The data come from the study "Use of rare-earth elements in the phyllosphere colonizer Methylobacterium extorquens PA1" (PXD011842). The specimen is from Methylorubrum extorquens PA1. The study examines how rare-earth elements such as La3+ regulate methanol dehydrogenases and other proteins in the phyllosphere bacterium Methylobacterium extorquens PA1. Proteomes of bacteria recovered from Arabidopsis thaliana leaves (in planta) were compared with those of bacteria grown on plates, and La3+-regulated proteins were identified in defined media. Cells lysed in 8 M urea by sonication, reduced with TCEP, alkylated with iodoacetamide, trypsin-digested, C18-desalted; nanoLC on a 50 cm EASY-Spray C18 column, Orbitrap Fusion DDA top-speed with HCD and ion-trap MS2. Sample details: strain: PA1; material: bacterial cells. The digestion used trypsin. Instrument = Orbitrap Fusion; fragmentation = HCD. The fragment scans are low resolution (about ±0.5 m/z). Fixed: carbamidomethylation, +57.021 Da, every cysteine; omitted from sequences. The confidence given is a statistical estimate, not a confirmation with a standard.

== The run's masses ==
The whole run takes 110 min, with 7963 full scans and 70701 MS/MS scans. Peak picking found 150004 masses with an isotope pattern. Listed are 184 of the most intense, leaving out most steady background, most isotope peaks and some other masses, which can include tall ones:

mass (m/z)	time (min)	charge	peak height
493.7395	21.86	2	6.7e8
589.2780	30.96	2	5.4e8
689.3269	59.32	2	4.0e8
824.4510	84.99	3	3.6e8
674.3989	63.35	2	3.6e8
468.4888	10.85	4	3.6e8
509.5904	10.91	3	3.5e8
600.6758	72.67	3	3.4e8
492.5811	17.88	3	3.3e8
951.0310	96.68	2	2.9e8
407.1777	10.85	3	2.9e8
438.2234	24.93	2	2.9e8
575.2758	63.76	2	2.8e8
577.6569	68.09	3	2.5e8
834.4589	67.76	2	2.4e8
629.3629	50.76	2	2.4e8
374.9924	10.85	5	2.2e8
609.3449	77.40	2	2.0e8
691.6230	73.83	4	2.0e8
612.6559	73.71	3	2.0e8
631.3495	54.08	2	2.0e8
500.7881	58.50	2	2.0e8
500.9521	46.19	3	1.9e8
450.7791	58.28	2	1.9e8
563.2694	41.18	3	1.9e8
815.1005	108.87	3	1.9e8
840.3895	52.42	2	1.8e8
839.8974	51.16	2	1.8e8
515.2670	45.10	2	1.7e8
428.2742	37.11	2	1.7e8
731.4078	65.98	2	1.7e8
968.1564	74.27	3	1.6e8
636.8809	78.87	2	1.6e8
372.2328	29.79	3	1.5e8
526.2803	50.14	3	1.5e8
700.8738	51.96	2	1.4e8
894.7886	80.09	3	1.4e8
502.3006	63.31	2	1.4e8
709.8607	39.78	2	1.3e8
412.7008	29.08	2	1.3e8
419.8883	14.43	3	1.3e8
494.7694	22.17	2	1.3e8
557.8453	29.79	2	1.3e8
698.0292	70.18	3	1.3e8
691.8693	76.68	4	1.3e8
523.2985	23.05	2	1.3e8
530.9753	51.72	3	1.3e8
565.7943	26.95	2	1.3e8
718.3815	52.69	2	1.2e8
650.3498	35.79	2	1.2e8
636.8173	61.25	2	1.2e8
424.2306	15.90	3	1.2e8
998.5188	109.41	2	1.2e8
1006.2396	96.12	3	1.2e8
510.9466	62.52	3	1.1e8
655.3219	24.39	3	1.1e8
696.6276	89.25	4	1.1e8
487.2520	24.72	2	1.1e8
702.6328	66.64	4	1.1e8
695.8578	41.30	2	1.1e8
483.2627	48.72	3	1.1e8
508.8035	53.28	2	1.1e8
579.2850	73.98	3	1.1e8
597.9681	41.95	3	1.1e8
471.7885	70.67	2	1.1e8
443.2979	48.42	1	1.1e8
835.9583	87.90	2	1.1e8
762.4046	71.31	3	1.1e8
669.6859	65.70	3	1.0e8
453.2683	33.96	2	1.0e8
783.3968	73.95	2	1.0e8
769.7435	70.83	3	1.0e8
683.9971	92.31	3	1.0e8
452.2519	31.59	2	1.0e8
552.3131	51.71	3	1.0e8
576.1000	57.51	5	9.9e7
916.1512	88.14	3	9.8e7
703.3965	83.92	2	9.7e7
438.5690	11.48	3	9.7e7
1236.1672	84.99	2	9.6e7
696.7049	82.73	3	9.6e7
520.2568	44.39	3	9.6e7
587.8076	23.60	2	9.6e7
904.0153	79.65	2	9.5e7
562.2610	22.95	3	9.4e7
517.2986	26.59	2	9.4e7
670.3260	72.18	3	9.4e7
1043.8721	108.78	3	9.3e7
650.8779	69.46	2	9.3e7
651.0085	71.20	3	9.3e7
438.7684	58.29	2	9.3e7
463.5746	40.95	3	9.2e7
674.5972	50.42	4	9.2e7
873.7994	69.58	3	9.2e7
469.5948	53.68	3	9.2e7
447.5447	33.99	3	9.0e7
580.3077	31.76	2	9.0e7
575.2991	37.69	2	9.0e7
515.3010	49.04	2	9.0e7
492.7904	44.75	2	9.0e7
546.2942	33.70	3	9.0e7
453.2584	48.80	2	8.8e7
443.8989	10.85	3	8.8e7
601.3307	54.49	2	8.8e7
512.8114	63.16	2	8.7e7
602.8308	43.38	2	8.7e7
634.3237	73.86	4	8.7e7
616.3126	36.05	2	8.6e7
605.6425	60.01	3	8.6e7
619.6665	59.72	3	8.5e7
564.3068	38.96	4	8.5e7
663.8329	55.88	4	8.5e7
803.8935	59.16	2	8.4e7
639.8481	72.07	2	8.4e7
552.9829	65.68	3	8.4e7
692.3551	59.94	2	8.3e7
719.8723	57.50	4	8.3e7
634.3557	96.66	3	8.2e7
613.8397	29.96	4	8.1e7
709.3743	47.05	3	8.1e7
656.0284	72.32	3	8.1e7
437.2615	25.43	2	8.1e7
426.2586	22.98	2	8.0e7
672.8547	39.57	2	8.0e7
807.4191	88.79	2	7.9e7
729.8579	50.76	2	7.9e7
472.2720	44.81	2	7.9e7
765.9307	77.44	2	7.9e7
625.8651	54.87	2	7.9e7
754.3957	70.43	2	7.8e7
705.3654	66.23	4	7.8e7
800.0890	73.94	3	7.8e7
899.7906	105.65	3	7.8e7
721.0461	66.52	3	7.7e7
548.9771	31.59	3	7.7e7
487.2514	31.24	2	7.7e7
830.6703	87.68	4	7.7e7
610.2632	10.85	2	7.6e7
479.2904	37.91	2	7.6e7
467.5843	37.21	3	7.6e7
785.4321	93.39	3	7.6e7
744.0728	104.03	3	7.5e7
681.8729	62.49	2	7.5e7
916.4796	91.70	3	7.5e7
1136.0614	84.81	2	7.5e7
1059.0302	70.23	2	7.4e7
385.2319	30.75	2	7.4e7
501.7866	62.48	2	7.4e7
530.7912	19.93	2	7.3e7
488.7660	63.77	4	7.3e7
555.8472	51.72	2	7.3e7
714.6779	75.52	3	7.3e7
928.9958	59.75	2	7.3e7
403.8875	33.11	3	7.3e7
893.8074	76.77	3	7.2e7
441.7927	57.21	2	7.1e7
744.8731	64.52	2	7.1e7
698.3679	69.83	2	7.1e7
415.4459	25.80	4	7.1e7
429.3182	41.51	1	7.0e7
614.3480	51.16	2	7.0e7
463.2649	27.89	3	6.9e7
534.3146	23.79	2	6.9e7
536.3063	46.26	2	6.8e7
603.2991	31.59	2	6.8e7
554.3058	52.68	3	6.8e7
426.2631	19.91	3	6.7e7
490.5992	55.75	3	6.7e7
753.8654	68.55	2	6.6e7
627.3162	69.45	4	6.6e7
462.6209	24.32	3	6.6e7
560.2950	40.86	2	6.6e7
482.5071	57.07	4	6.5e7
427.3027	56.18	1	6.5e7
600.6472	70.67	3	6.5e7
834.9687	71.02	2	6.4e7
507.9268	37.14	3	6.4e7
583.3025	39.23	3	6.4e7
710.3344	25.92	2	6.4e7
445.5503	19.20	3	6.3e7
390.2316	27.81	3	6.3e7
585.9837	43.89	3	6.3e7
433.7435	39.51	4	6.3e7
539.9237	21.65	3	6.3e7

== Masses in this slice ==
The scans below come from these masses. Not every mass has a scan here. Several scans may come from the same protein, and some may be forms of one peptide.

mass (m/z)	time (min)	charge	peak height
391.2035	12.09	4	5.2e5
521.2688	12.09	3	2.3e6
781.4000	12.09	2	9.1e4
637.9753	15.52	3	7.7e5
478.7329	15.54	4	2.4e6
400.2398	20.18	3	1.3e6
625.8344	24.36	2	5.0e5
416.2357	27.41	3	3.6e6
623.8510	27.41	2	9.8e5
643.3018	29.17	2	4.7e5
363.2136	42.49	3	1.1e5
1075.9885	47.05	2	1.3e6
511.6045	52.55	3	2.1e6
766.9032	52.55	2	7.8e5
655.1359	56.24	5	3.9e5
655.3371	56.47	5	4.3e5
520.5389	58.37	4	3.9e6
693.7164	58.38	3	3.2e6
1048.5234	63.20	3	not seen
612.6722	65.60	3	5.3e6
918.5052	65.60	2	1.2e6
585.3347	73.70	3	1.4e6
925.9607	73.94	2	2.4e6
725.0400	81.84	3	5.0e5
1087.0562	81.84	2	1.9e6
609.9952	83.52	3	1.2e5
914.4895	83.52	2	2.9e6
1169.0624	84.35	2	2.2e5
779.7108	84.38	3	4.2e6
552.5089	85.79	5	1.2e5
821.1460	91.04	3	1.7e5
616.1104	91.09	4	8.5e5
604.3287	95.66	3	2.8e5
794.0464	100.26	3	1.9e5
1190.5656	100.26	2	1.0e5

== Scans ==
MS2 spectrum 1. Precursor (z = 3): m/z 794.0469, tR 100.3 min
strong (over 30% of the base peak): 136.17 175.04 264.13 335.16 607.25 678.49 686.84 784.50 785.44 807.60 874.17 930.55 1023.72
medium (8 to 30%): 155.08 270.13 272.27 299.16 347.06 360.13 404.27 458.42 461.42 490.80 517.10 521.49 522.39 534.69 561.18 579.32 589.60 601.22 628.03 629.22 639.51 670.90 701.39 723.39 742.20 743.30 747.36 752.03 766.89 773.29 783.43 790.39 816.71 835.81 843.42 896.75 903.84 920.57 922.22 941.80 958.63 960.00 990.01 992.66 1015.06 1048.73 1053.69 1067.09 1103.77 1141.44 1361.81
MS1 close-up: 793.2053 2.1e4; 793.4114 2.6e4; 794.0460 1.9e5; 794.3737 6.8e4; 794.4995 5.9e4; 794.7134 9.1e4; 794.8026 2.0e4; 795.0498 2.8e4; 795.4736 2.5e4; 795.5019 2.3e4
Assignment: [Carbamyl]-GYAWLDTGTHDSLLEAGEFVR
Confidence: 85%
Marked peaks: {"immonium Y": 136.17, "y1": 175.04, "b2": 264.13, "b3": 335.16, "y3-NH3 or y7++": 404.27, "y12+++": 458.42, "y10++": 561.18, "y5": 607.25, "y6": 678.49, "y12++": 686.84, "y7-NH3": 790.39, "y7": 807.60, "y15++": 816.71, "y16++": 874.17, "y8": 920.57, "y17++": 930.55, "y18++": 1023.72, "b20++": 1103.77}

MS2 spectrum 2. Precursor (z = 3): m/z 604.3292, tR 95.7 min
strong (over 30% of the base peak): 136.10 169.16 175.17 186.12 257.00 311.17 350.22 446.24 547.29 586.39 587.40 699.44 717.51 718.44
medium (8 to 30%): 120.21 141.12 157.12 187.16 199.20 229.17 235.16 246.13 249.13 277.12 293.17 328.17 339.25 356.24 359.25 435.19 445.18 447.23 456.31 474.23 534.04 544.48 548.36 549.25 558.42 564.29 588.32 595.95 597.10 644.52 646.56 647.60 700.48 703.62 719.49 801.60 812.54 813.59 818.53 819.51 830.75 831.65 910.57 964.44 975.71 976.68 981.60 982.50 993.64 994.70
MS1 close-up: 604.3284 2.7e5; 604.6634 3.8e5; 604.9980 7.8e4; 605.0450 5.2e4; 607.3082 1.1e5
Assignment: ANAVYEGIYLLGTSIAR
Confidence: 99%
Marked peaks: {"immonium Y": 136.10, "y1-H2O": 157.12, "y1": 175.17, "b2": 186.12, "a3 or y2-NH3": 229.17, "y2": 246.13, "b3": 257.00, "b4-NH3": 339.25, "b4": 356.24, "y3": 359.25, "y4": 446.24, "y4 M+1": 447.23, "y5": 547.29, "y5 M+1": 548.36, "y7": 717.51, "y7 M+1": 718.44, "b8": 818.53, "b8 M+1": 819.51, "y8": 830.75, "y8 M+1": 831.65, "b9": 981.60, "y9": 993.64, "y9 M+1": 994.70}

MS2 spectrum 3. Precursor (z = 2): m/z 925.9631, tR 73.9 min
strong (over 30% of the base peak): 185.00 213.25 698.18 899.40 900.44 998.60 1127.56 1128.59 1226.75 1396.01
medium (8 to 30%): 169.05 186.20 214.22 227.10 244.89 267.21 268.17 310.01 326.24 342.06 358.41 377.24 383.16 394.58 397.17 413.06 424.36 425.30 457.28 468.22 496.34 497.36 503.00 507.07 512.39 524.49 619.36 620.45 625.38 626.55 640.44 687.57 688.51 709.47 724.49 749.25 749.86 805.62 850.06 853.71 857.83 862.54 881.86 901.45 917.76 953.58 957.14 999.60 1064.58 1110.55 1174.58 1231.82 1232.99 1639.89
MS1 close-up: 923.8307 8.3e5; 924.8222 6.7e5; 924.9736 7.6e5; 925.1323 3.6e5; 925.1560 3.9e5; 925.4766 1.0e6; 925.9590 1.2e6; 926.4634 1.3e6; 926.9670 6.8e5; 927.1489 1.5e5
Assignment: VLEDPAVEVPDYVYSR
Confidence: 99%
Marked peaks: {"b2": 213.25, "y3": 425.30, "b4": 457.28, "y4": 524.49, "b6": 625.38, "y12++": 698.18, "b7": 724.49, "y7": 899.40, "y8": 998.60, "y9-NH3": 1110.55, "y9": 1127.56, "y9 M+1": 1128.59, "y10": 1226.75}

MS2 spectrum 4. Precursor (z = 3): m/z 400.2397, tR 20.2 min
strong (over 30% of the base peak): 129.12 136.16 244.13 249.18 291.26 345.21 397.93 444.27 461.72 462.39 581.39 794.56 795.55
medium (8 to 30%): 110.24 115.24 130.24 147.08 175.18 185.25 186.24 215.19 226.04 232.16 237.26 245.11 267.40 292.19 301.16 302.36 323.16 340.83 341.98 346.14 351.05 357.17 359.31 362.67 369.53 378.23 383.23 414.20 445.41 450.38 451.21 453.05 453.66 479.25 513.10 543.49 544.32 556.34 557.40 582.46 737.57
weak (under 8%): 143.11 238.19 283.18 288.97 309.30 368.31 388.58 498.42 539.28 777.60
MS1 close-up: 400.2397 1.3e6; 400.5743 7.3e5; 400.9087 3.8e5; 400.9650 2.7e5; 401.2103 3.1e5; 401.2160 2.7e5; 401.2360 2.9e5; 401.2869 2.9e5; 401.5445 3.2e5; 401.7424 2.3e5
Assignment: LYKGGVHVIGR
Confidence: 99%
Marked peaks: {"immonium H": 110.24, "immonium Y": 136.16, "y1": 175.18, "y2-NH3": 215.19, "y2": 232.16, "a2": 249.18, "y5++": 291.26, "y6++": 340.83, "y3": 345.21, "y7++ or b7-H2O++": 369.53, "b7++": 378.23, "y8++": 397.93, "y4": 444.27, "y4 M+1": 445.41, "y9++": 461.72, "b10++": 513.10, "y10++": 543.49, "y5": 581.39, "y5 M+1": 582.46, "y7": 737.57, "y8-NH3": 777.60, "y8": 794.56, "y8 M+1": 795.55}

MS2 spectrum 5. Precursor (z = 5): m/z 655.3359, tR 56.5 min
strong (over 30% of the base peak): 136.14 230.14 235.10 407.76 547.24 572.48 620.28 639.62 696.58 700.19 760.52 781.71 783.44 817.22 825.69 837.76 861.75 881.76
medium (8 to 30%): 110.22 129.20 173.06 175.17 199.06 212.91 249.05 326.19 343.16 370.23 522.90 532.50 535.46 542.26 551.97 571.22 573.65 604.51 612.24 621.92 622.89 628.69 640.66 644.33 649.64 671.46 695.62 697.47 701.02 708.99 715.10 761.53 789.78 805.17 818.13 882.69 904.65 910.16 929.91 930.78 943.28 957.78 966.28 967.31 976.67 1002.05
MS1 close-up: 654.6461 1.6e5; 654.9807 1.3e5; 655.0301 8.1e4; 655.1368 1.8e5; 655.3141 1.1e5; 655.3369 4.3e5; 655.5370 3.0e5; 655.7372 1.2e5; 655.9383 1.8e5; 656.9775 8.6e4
Assignment: KSGATVFAYHVDHPEAYGVVTLDESGRPLR as its M+1 isotope
Confidence: 99%
Marked peaks: {"immonium H": 110.22, "immonium Y": 136.14, "y1": 175.17, "b2-NH3": 199.06, "b4-H2O": 326.19, "y6++": 343.16, "y7++": 407.76, "b16+++": 571.22, "y17+++": 620.28, "y11++": 621.92, "y12++ or b19-H2O+++": 671.46, "y13++": 700.19, "y14++ or b22+++": 781.71, "y21+++": 783.44, "y15++": 817.22, "y22+++": 837.76, "y16++": 881.76, "y17++": 929.91, "y25+++": 943.28, "b18++": 966.28}

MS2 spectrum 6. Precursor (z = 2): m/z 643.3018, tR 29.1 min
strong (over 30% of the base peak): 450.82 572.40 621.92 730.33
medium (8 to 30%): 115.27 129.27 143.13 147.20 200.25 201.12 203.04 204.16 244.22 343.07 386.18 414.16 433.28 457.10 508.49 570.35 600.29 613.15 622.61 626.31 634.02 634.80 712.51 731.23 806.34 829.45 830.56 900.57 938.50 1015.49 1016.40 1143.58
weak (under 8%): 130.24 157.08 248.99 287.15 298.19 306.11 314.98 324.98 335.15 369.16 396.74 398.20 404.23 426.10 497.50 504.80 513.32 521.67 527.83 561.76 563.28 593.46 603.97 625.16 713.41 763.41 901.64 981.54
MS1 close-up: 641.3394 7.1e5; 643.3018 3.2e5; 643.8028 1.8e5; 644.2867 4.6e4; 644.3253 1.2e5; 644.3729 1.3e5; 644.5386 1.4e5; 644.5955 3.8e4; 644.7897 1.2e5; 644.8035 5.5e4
Assignment: [Carbamyl]-VGADAVCHGATGK
Confidence: 85%
Marked peaks: {"a1": 115.27, "b1": 143.13, "y1": 147.20, "b2": 200.25, "y2": 204.16, "y3-H2O": 287.15, "b4-NH3": 369.16, "b4": 386.18, "y5": 433.28, "y9++": 450.82, "b5": 457.10, "y10++": 508.49, "y12-H2O++": 563.28, "y6": 570.35, "y12++": 572.40, "y7": 730.33, "y7 M+1": 731.23, "y8": 829.45, "y8 M+1": 830.56, "y9": 900.57, "y9 M+1": 901.64, "b10": 981.54, "y10": 1015.49, "y10 M+1": 1016.40, "y12": 1143.58}

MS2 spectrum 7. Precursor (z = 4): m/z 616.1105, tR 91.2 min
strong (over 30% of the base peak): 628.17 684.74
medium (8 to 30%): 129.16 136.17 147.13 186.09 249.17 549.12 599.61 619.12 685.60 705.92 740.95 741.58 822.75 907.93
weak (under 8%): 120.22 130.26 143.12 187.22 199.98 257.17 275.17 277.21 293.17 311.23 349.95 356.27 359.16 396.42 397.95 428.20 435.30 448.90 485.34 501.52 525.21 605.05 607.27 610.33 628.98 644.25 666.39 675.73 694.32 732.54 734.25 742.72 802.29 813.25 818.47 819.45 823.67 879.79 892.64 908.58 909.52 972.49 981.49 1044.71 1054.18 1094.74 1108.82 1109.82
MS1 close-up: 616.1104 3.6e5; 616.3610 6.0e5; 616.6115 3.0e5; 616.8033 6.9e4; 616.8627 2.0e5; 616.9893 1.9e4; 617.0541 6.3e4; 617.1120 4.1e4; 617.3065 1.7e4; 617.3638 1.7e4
Against scan 2, the neutral mass is about 650.45 Da heavier. Shared peaks include scan 2's b2, b4, b8 and b9.
Assignment: ANAVYEGIYLLGTSIARPLIAKK
Confidence: 99%
Marked peaks: {"y1-H2O or b3++": 129.16, "immonium Y": 136.17, "y1": 147.13, "b2": 186.09, "y2": 275.17, "b4": 356.27, "y10++ or y15+++": 549.12, "y11++": 599.61, "y12-H2O++": 619.12, "y12++": 628.17, "y13++": 684.74, "y14++": 740.95, "b8": 818.47, "y15++": 822.75, "y17++": 907.93, "b9": 981.49}

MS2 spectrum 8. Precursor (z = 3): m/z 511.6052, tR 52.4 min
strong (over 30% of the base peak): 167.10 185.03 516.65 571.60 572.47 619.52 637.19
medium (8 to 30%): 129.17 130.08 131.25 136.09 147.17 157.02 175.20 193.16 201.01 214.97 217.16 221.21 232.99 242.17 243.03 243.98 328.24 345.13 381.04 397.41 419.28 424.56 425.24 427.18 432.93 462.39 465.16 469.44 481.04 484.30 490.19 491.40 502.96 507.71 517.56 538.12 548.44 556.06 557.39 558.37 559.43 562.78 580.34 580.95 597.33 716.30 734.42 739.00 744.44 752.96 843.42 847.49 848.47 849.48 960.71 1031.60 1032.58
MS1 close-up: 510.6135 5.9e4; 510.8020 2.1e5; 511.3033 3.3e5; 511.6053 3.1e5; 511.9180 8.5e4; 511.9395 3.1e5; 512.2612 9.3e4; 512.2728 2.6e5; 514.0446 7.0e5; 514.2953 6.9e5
Assignment: EMLQALIDKSQEK
Confidence: 99%
Marked peaks: {"y1-H2O": 129.17, "y1": 147.17, "y7++": 424.56, "y11+++": 425.24, "y8++": 481.04, "b4-H2O": 484.30, "y4": 491.40, "y9++": 516.65, "y10-H2O++": 571.60, "y10++": 580.34, "y5": 619.52, "y11++": 637.19, "y6": 734.42, "y7": 847.49, "y8": 960.71, "y9": 1031.60}

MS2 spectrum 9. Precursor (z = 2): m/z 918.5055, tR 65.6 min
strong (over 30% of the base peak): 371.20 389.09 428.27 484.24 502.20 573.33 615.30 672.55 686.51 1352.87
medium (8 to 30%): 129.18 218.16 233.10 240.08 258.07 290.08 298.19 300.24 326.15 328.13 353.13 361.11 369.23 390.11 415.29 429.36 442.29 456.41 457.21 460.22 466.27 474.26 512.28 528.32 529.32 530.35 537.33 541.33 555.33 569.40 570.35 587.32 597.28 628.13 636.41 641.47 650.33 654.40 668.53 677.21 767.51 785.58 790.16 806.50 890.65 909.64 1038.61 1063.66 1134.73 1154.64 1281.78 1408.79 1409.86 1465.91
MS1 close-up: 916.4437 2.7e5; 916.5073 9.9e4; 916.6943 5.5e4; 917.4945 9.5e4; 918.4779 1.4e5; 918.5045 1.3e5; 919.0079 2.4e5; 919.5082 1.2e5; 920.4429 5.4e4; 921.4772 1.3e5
Assignment: EQLIAFAEQHQIPIAK
Confidence: 99%
Marked peaks: {"y1-H2O": 129.18, "y2": 218.16, "b2-H2O": 240.08, "b2": 258.07, "b3-H2O": 353.13, "b3": 371.20, "y4": 428.27, "y4 M+1": 429.36, "b4-H2O": 466.27, "b4": 484.24, "b5-H2O": 537.33, "y5": 541.33, "b5": 555.33, "y11++": 641.47, "y14++": 790.16, "y7": 806.50, "precursor-H2O++": 909.64, "y9": 1063.66, "y10": 1134.73, "y11": 1281.78, "y12": 1352.87, "b12": 1408.79, "b12 M+1": 1409.86, "y13": 1465.91}

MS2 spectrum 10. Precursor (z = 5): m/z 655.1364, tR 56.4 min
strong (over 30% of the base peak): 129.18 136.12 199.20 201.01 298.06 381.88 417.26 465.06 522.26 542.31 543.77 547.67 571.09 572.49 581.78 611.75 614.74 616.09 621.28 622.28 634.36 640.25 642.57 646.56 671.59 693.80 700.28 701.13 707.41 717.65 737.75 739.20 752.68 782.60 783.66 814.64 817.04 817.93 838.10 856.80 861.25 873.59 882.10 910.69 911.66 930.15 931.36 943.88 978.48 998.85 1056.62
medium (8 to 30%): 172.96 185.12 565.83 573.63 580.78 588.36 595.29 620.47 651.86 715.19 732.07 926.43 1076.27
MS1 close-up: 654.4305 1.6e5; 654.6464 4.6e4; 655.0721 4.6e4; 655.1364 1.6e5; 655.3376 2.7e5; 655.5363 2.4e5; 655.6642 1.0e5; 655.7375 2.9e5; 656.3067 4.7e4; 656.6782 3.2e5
Assignment: KSGATVFAYHVDHPEAYGVVTLDESGRPLR
Confidence: 99%
Marked peaks: {"immonium Y": 136.12, "b4++": 172.96, "b8++": 381.88, "y16+++": 588.36, "y17+++": 620.47, "precursor-H2O^5": 651.86, "b13++": 707.41, "y7": 814.64, "y15++": 817.04, "y17++": 930.15, "y18++": 998.85}

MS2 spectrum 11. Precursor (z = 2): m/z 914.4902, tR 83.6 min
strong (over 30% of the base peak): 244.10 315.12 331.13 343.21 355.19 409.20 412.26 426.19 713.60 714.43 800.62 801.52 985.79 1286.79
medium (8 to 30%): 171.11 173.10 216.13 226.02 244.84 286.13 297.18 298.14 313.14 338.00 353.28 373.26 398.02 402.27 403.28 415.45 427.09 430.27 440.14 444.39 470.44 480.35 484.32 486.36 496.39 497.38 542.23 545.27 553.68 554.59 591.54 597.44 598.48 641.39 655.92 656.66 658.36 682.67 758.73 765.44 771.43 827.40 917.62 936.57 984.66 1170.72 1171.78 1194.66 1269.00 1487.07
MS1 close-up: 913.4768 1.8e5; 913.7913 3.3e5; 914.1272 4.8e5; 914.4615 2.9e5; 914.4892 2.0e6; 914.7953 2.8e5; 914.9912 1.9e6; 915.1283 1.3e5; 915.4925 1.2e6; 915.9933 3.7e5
Assignment: GDAVSIDGEALSPATLLAK
Confidence: 99%
Marked peaks: {"b2": 173.10, "a3": 216.13, "b3": 244.10, "a4": 315.12, "y3": 331.13, "b4": 343.21, "a5": 402.27, "b5-H2O": 412.26, "b5": 430.27, "y4": 444.39, "y5": 545.27, "y6-H2O": 598.48, "b7": 658.36, "y7": 713.60, "y8": 800.62, "y8 M+1": 801.52, "y10": 984.66, "y12": 1170.72, "b13-H2O": 1194.66}

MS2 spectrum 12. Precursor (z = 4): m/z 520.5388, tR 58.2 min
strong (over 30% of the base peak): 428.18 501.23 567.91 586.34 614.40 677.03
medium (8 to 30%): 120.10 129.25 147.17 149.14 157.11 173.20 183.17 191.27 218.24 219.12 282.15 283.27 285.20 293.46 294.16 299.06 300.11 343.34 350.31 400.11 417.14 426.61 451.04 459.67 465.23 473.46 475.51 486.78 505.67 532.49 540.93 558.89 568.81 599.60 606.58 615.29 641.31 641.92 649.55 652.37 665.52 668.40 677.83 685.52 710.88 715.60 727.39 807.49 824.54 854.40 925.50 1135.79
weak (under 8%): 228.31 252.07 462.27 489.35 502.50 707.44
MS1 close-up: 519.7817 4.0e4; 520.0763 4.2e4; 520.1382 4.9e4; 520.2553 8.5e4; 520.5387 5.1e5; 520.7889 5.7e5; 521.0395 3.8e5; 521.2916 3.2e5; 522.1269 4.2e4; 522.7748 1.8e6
Against scan 9, this peptide measures about 243.13 Da heavier. Recurring here: that scan's y2 and y11++. Shifted by that mass: scan 9's b2 to 501.23 (b4 here), b3 to 614.40 (b5 here), b4 to 727.39 (b6 here).
Assignment: SREQLIAFAEQHQIPIAK
Confidence: 99%
Marked peaks: {"immonium F": 120.10, "y1": 147.17, "y2": 218.24, "y4 or y11+++": 428.18, "b8++": 473.46, "y13+++": 489.35, "b4": 501.23, "y9++": 532.49, "y10++": 567.91, "a5": 586.34, "b5": 614.40, "b5 M+1": 615.29, "y11++": 641.31, "y12++": 677.03, "b6": 727.39}

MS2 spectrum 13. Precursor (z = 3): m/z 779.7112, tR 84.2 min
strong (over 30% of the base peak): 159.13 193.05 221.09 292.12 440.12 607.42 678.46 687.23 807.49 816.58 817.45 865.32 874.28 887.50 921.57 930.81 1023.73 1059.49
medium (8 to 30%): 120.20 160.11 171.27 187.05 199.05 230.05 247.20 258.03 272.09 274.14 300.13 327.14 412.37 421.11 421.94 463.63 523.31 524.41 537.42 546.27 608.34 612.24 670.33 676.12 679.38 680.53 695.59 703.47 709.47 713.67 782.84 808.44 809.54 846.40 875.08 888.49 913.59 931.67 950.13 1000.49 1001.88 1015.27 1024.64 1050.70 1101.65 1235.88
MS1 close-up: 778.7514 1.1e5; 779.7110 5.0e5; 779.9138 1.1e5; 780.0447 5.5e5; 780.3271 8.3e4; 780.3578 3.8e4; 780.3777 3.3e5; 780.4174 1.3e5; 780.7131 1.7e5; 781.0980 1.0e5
Against scan 1, the neutral mass is about 43.01 Da lighter. The peaks in common include that scan's y5, y6, y12++, y15++, y16++, y17++ and y18++. Shifted by that mass: that scan's b2 to 221.09, b3 to 292.12.
Assignment: GYAWLDTGTHDSLLEAGEFVR
Confidence: 99%
Marked peaks: {"immonium F": 120.20, "immonium W": 159.13, "a2": 193.05, "b2": 221.09, "y2 or b3-H2O": 274.14, "b3": 292.12, "y5": 607.42, "y5 M+1": 608.34, "y6": 678.46, "y6 M+1": 679.38, "y12++": 687.23, "b13++": 709.47, "y7 or b7": 807.49, "y15++": 816.58, "b8-H2O": 846.40, "y16++": 874.28, "y17++": 930.81, "b18-H2O++": 950.13, "y18++": 1023.73, "y19++": 1059.49}

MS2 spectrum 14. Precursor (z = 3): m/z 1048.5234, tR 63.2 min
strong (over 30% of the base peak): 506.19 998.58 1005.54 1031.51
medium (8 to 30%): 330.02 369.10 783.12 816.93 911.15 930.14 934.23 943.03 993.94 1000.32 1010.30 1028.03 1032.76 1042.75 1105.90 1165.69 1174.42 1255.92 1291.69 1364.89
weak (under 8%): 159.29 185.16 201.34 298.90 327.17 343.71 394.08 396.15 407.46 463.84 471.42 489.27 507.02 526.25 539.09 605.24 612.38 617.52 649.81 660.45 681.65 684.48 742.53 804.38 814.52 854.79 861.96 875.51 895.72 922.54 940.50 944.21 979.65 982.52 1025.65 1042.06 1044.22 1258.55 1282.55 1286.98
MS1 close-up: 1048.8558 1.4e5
Relative to scan 10, this peptide measures about 128.10 Da lighter. The peaks in common include scan 10's y7, y15++, y17++ and y18++.
Assignment: SGATVFAYHVDHPEAYGVVTLDESGRPLR
Confidence: 90%
Marked peaks: {"b15-H2O++ or y21+++": 783.12, "y7": 814.52, "y15++": 816.93, "y17++": 930.14, "y18++": 998.58, "a10": 1005.54, "y9-NH3": 1025.65, "y20++": 1105.90, "b22++": 1165.69, "y21++": 1174.42, "y22++": 1255.92, "y24++": 1364.89}

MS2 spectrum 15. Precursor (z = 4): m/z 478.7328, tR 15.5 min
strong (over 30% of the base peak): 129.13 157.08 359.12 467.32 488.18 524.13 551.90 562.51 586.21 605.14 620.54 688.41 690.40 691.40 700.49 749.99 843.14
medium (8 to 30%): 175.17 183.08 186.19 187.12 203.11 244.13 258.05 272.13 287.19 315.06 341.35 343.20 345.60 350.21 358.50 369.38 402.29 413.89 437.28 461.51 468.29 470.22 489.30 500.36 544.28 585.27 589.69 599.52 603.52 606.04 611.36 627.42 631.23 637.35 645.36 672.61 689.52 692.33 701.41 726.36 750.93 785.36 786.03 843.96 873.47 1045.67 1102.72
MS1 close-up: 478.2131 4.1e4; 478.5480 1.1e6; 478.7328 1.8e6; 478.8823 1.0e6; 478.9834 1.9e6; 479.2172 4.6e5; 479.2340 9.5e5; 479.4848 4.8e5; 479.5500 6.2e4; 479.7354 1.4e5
Assignment: VGADAVCHGATGKGNDQVR
Confidence: 99%
Marked peaks: {"a2": 129.13, "b2": 157.08, "y1": 175.17, "b4": 343.20, "y3": 402.29, "y8++": 437.28, "y13+++": 467.32, "y9++": 488.18, "y14+++ or y4-NH3": 500.36, "y15+++": 524.13, "y11++": 551.90, "y16+++": 562.51, "y17+++": 586.21, "y18+++": 605.14, "y12++": 620.54, "y5": 631.23, "y6": 688.41, "y6 M+1": 689.52, "y13++": 700.49, "y14++": 749.99, "y15++": 785.36, "y16++": 843.14, "y8": 873.47, "y10": 1045.67, "y11": 1102.72}

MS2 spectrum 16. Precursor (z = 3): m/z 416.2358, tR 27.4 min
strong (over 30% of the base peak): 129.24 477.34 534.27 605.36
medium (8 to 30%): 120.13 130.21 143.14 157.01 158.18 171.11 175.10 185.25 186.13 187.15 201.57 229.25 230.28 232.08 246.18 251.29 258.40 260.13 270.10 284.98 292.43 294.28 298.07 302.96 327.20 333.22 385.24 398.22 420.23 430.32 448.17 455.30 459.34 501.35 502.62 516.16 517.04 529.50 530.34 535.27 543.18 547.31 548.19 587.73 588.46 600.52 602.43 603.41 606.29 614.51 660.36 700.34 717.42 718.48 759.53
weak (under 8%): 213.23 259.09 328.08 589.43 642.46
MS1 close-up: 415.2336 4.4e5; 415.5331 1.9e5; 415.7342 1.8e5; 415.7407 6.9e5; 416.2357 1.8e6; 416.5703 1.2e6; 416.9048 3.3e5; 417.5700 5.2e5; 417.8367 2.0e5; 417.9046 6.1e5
Assignment: MKGIVLAGGSGTR
Confidence: 99%
Marked peaks: {"y1": 175.10, "b2": 260.13, "y3": 333.22, "y4": 420.23, "b4": 430.32, "y5": 477.34, "a5": 501.35, "y6": 534.27, "y6 M+1": 535.27, "y7": 605.36, "y7 M+1": 606.29, "b6": 642.46}

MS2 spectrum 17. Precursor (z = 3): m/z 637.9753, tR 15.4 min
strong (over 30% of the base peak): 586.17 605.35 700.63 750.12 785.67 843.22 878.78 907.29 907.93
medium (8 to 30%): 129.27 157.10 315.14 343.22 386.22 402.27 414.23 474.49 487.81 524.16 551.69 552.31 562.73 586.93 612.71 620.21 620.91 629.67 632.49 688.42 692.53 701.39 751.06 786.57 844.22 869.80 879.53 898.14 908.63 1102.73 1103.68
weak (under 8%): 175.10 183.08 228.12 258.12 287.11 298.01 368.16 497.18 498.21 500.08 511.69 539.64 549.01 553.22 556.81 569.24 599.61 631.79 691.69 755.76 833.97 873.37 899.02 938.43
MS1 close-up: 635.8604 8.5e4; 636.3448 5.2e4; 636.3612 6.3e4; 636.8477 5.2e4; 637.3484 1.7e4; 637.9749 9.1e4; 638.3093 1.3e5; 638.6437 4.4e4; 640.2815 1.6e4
The same neutral mass as scan 15, in a different charge state and at about the same time. The peaks in common include that scan's y12++, y13++, y14++, y15++, y15+++, y16++, y17+++ and y18+++.
Assignment: VGADAVCHGATGKGNDQVR
Confidence: 99%
Marked peaks: {"b2": 157.10, "y1": 175.10, "b3": 228.12, "a4": 315.14, "b4": 343.22, "a5": 386.22, "y3": 402.27, "b5": 414.23, "y9++": 487.81, "y15+++": 524.16, "b12++": 549.01, "y11++": 551.69, "y17+++": 586.17, "y18+++": 605.35, "b13++": 612.71, "y12++": 620.21, "y6": 688.42, "y13++": 700.63, "y14++": 750.12, "b16++": 755.76, "y15++": 785.67, "y16-H2O++": 833.97, "y16++": 843.22, "y8": 873.37, "y17++": 878.78, "y18-H2O++": 898.14, "y18++": 907.29, "b10": 938.43, "y11": 1102.73, "y11 M+1": 1103.68}

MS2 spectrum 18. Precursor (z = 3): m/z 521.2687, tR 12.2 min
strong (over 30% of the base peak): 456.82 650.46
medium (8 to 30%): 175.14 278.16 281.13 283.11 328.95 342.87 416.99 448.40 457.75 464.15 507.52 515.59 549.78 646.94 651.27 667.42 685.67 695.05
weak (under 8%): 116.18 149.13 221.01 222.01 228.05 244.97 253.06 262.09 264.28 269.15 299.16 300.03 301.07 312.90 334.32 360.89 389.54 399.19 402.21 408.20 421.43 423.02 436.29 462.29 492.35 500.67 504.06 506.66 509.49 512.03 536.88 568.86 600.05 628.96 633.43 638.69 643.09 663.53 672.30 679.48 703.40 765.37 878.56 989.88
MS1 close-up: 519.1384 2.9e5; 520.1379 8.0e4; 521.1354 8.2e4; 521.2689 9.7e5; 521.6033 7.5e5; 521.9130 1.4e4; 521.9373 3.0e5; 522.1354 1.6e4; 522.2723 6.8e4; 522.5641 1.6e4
Assignment: IRREEIDGETTSR
Confidence: 99%
Marked peaks: {"y1": 175.14, "y2": 262.09, "b4++": 278.16, "b5++": 342.87, "b7++": 456.82, "y4": 464.15, "precursor-H2O+++": 515.59, "b9++": 549.78, "y10++": 568.86, "y11++": 646.94, "y6": 650.46, "y6 M+1": 651.27, "b5-NH3": 667.42, "y7": 765.37, "y8": 878.56}

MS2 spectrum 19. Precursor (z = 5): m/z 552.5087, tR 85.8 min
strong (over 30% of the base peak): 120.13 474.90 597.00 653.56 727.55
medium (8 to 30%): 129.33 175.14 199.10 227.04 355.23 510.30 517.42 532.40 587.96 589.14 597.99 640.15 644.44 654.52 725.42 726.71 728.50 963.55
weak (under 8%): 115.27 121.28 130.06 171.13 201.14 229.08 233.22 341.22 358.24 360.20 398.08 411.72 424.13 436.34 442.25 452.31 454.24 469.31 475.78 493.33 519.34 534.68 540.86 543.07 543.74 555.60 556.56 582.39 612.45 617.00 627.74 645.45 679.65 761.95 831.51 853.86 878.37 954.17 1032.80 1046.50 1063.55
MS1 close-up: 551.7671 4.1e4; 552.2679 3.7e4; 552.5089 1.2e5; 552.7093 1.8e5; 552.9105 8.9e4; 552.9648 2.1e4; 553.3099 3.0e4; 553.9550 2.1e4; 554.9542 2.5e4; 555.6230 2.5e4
Assignment: KAELLGIKPENIFIEDLREEFVR
Confidence: 99%
Marked peaks: {"immonium F": 120.13, "y1": 175.14, "b4": 442.25, "y7++": 474.90, "y8++ or y4-H2O": 532.40, "y9++ or b11++": 597.00, "b6": 612.45, "y10++ or b12++": 653.56, "b7": 725.42, "y11++": 726.71, "b13++": 727.55, "y8-NH3": 1046.50, "y8": 1063.55}

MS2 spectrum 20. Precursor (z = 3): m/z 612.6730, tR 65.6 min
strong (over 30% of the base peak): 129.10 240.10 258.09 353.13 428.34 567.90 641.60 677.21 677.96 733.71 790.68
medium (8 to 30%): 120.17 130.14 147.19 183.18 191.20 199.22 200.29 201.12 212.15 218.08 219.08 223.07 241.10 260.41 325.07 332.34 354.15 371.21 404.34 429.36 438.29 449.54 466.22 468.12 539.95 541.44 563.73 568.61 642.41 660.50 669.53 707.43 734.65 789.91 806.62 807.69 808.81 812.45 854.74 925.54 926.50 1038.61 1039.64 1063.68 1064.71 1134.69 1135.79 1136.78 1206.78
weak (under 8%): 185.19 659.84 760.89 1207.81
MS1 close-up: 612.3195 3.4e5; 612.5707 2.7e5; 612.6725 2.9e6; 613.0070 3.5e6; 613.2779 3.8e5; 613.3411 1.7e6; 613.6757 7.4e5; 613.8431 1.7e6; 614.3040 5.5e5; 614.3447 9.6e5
Same neutral mass as scan 9, in a different charge state and at about the same time. Shared peaks include scan 9's y2, y4, y5, y7, y9, y10, y11++ and y14++.
Assignment: EQLIAFAEQHQIPIAK
Confidence: 99%
Marked peaks: {"immonium F": 120.17, "y1-H2O": 129.10, "y1": 147.19, "y2": 218.08, "b2-H2O": 240.10, "b2": 258.09, "b3-H2O": 353.13, "b3-H2O M+1": 354.15, "b3": 371.21, "y4": 428.34, "y4 M+1": 429.36, "b4-H2O": 466.22, "y8++": 468.12, "y5": 541.44, "y10++": 567.90, "y11++": 641.60, "y6": 669.53, "y12++": 677.21, "y13++": 733.71, "y14++": 789.91, "y7": 806.62, "y9": 1063.68, "y9 M+1": 1064.71, "y10": 1134.69}

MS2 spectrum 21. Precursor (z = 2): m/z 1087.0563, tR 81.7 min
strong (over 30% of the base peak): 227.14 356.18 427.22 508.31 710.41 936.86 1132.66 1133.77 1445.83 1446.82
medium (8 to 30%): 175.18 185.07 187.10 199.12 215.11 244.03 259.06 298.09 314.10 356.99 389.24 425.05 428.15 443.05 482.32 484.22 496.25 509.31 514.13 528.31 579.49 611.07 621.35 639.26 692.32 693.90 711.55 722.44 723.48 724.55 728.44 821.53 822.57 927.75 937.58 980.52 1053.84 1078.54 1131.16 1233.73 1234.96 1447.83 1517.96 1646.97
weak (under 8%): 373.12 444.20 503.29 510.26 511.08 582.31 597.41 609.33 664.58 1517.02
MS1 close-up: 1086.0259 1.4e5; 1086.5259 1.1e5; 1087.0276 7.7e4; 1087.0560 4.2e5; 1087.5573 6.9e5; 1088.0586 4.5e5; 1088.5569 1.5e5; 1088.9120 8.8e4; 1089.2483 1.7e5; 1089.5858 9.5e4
Assignment: TLSPEEAPDTPTIVTIGFER
Confidence: 99%
Marked peaks: {"y1": 175.18, "a2": 187.10, "b2": 215.11, "y4": 508.31, "y4 M+1": 509.31, "b5": 528.31, "y5": 621.35, "b6-H2O": 639.26, "b7-H2O": 710.41, "b7-H2O M+1": 711.55, "y6": 722.44, "b7": 728.44, "y7": 821.53, "y17-H2O++": 927.75, "y17++": 936.86, "y10": 1132.66, "y11": 1233.73, "y13": 1445.83, "y14": 1517.02}

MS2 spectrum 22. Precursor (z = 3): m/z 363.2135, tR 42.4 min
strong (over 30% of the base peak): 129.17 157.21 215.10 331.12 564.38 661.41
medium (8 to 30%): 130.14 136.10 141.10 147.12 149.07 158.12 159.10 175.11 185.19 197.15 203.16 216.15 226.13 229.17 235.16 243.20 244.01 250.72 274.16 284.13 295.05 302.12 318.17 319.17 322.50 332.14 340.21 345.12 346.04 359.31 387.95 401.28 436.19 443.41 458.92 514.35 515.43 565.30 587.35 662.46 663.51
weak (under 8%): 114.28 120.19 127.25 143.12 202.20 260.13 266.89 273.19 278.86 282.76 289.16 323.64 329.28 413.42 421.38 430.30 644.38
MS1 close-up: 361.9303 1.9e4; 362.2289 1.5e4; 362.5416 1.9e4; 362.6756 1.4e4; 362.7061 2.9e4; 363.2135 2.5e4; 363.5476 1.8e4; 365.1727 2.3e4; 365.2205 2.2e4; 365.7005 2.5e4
Assignment: ALELPKNFR
Confidence: 99%
Marked peaks: {"immonium F": 120.19, "a2": 157.21, "y1": 175.11, "b2": 185.19, "y4++": 282.76, "y5++": 331.12, "y6++": 387.95, "y3": 436.19, "y4": 564.38, "y4 M+1": 565.30, "y5-NH3": 644.38, "y5": 661.41, "y5 M+1": 662.46}

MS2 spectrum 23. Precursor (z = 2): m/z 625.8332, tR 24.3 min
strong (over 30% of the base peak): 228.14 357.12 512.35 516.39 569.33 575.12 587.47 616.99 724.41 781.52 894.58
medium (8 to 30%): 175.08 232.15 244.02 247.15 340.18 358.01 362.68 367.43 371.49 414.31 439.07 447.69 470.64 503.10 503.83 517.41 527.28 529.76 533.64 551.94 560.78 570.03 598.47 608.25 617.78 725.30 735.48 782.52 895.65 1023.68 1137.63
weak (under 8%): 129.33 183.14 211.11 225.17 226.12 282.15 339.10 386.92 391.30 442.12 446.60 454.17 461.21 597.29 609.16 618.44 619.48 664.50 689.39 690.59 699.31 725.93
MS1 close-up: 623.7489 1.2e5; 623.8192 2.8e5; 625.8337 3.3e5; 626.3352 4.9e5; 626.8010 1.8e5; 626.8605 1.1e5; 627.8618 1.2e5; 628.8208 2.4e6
Assignment: LNELGHANGIGR
Confidence: 99%
Marked peaks: {"y1": 175.08, "b2-NH3": 211.11, "b2": 228.14, "y2": 232.15, "b3-H2O": 339.10, "b3-NH3": 340.18, "b3": 357.12, "b3 M+1": 358.01, "y8++": 391.30, "y10++": 512.35, "y5": 516.39, "y5 M+1": 517.41, "b5": 527.28, "y11++": 569.33, "y6": 587.47, "precursor-H2O++": 616.99, "b6": 664.50, "y7": 724.41, "y7 M+1": 725.30, "b7": 735.48, "y8": 781.52, "y8 M+1": 782.52, "y9": 894.58, "y9 M+1": 895.65, "y10": 1023.68, "y11": 1137.63}

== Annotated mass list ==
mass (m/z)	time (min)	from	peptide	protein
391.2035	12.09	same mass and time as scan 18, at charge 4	IRREEIDGETTSR	Lipoprotein (A0A1P8QSJ1)
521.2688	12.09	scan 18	IRREEIDGETTSR	Lipoprotein (A0A1P8QSJ1)
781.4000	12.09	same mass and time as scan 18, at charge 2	IRREEIDGETTSR	Lipoprotein (A0A1P8QSJ1)
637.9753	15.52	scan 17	VGADAVCHGATGKGNDQVR	argG
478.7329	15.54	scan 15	VGADAVCHGATGKGNDQVR	argG
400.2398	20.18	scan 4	LYKGGVHVIGR	argG
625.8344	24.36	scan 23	LNELGHANGIGR	argG
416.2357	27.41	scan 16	MKGIVLAGGSGTR	rfbA
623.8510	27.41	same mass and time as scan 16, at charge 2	MKGIVLAGGSGTR	rfbA
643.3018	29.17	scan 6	[Carbamyl]-VGADAVCHGATGK	argG
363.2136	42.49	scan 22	ALELPKNFR	Lipoprotein (A0A1P8QSJ1)
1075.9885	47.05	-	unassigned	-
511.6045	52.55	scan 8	EMLQALIDKSQEK	argG
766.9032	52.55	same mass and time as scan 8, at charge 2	EMLQALIDKSQEK	argG
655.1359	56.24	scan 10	KSGATVFAYHVDHPEAYGVVTLDESGRPLR	rfbA
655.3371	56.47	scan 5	KSGATVFAYHVDHPEAYGVVTLDESGRPLR as its M+1 isotope	rfbA
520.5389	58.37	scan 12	SREQLIAFAEQHQIPIAK	argG
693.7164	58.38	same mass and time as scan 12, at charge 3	SREQLIAFAEQHQIPIAK	argG
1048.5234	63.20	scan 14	SGATVFAYHVDHPEAYGVVTLDESGRPLR	rfbA
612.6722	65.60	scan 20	EQLIAFAEQHQIPIAK	argG
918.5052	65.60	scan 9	EQLIAFAEQHQIPIAK	argG
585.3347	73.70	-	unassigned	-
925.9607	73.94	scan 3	VLEDPAVEVPDYVYSR	argG
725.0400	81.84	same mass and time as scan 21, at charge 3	TLSPEEAPDTPTIVTIGFER	argG
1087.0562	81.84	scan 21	TLSPEEAPDTPTIVTIGFER	argG
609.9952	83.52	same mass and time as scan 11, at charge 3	GDAVSIDGEALSPATLLAK	argG
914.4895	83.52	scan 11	GDAVSIDGEALSPATLLAK	argG
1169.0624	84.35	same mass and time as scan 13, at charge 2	GYAWLDTGTHDSLLEAGEFVR	rfbA
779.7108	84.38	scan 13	GYAWLDTGTHDSLLEAGEFVR	rfbA
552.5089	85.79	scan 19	KAELLGIKPENIFIEDLREEFVR	argG
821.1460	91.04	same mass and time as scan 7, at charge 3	ANAVYEGIYLLGTSIARPLIAKK	argG
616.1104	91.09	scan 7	ANAVYEGIYLLGTSIARPLIAKK	argG
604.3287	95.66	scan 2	ANAVYEGIYLLGTSIAR	argG
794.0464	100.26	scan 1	[Carbamyl]-GYAWLDTGTHDSLLEAGEFVR	rfbA
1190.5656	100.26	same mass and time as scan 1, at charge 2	[Carbamyl]-GYAWLDTGTHDSLLEAGEFVR	rfbA

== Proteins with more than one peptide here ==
- Scans 1, 5, 10, 13, 14 and 16: 4 peptides of Glucose-1-phosphate thymidylyltransferase (rfbA, A0AAX3WPQ6, Methylorubrum extorquens). These scans cover residues 1-13, 127-156 and 218-238 of its 296 residues.
- Scans 2, 3, 4, 6, 7, 8, 9, 11, 12, 15, 17, 19, 20, 21 and 23: 13 peptides of Argininosuccinate synthase (argG, A0A1S1P3R3, Methylorubrum extorquens). These scans cover residues 57-79, 88-110, 118-136, 161-178, 201-267, 334-346 and 355-365 of its 413 residues.
- Scans 18 and 22: 2 peptides of Lipoprotein (KEC54_17305, A0A1P8QSJ1, Methylorubrum extorquens). These scans cover residues 69-77 and 90-102 of its 124 residues.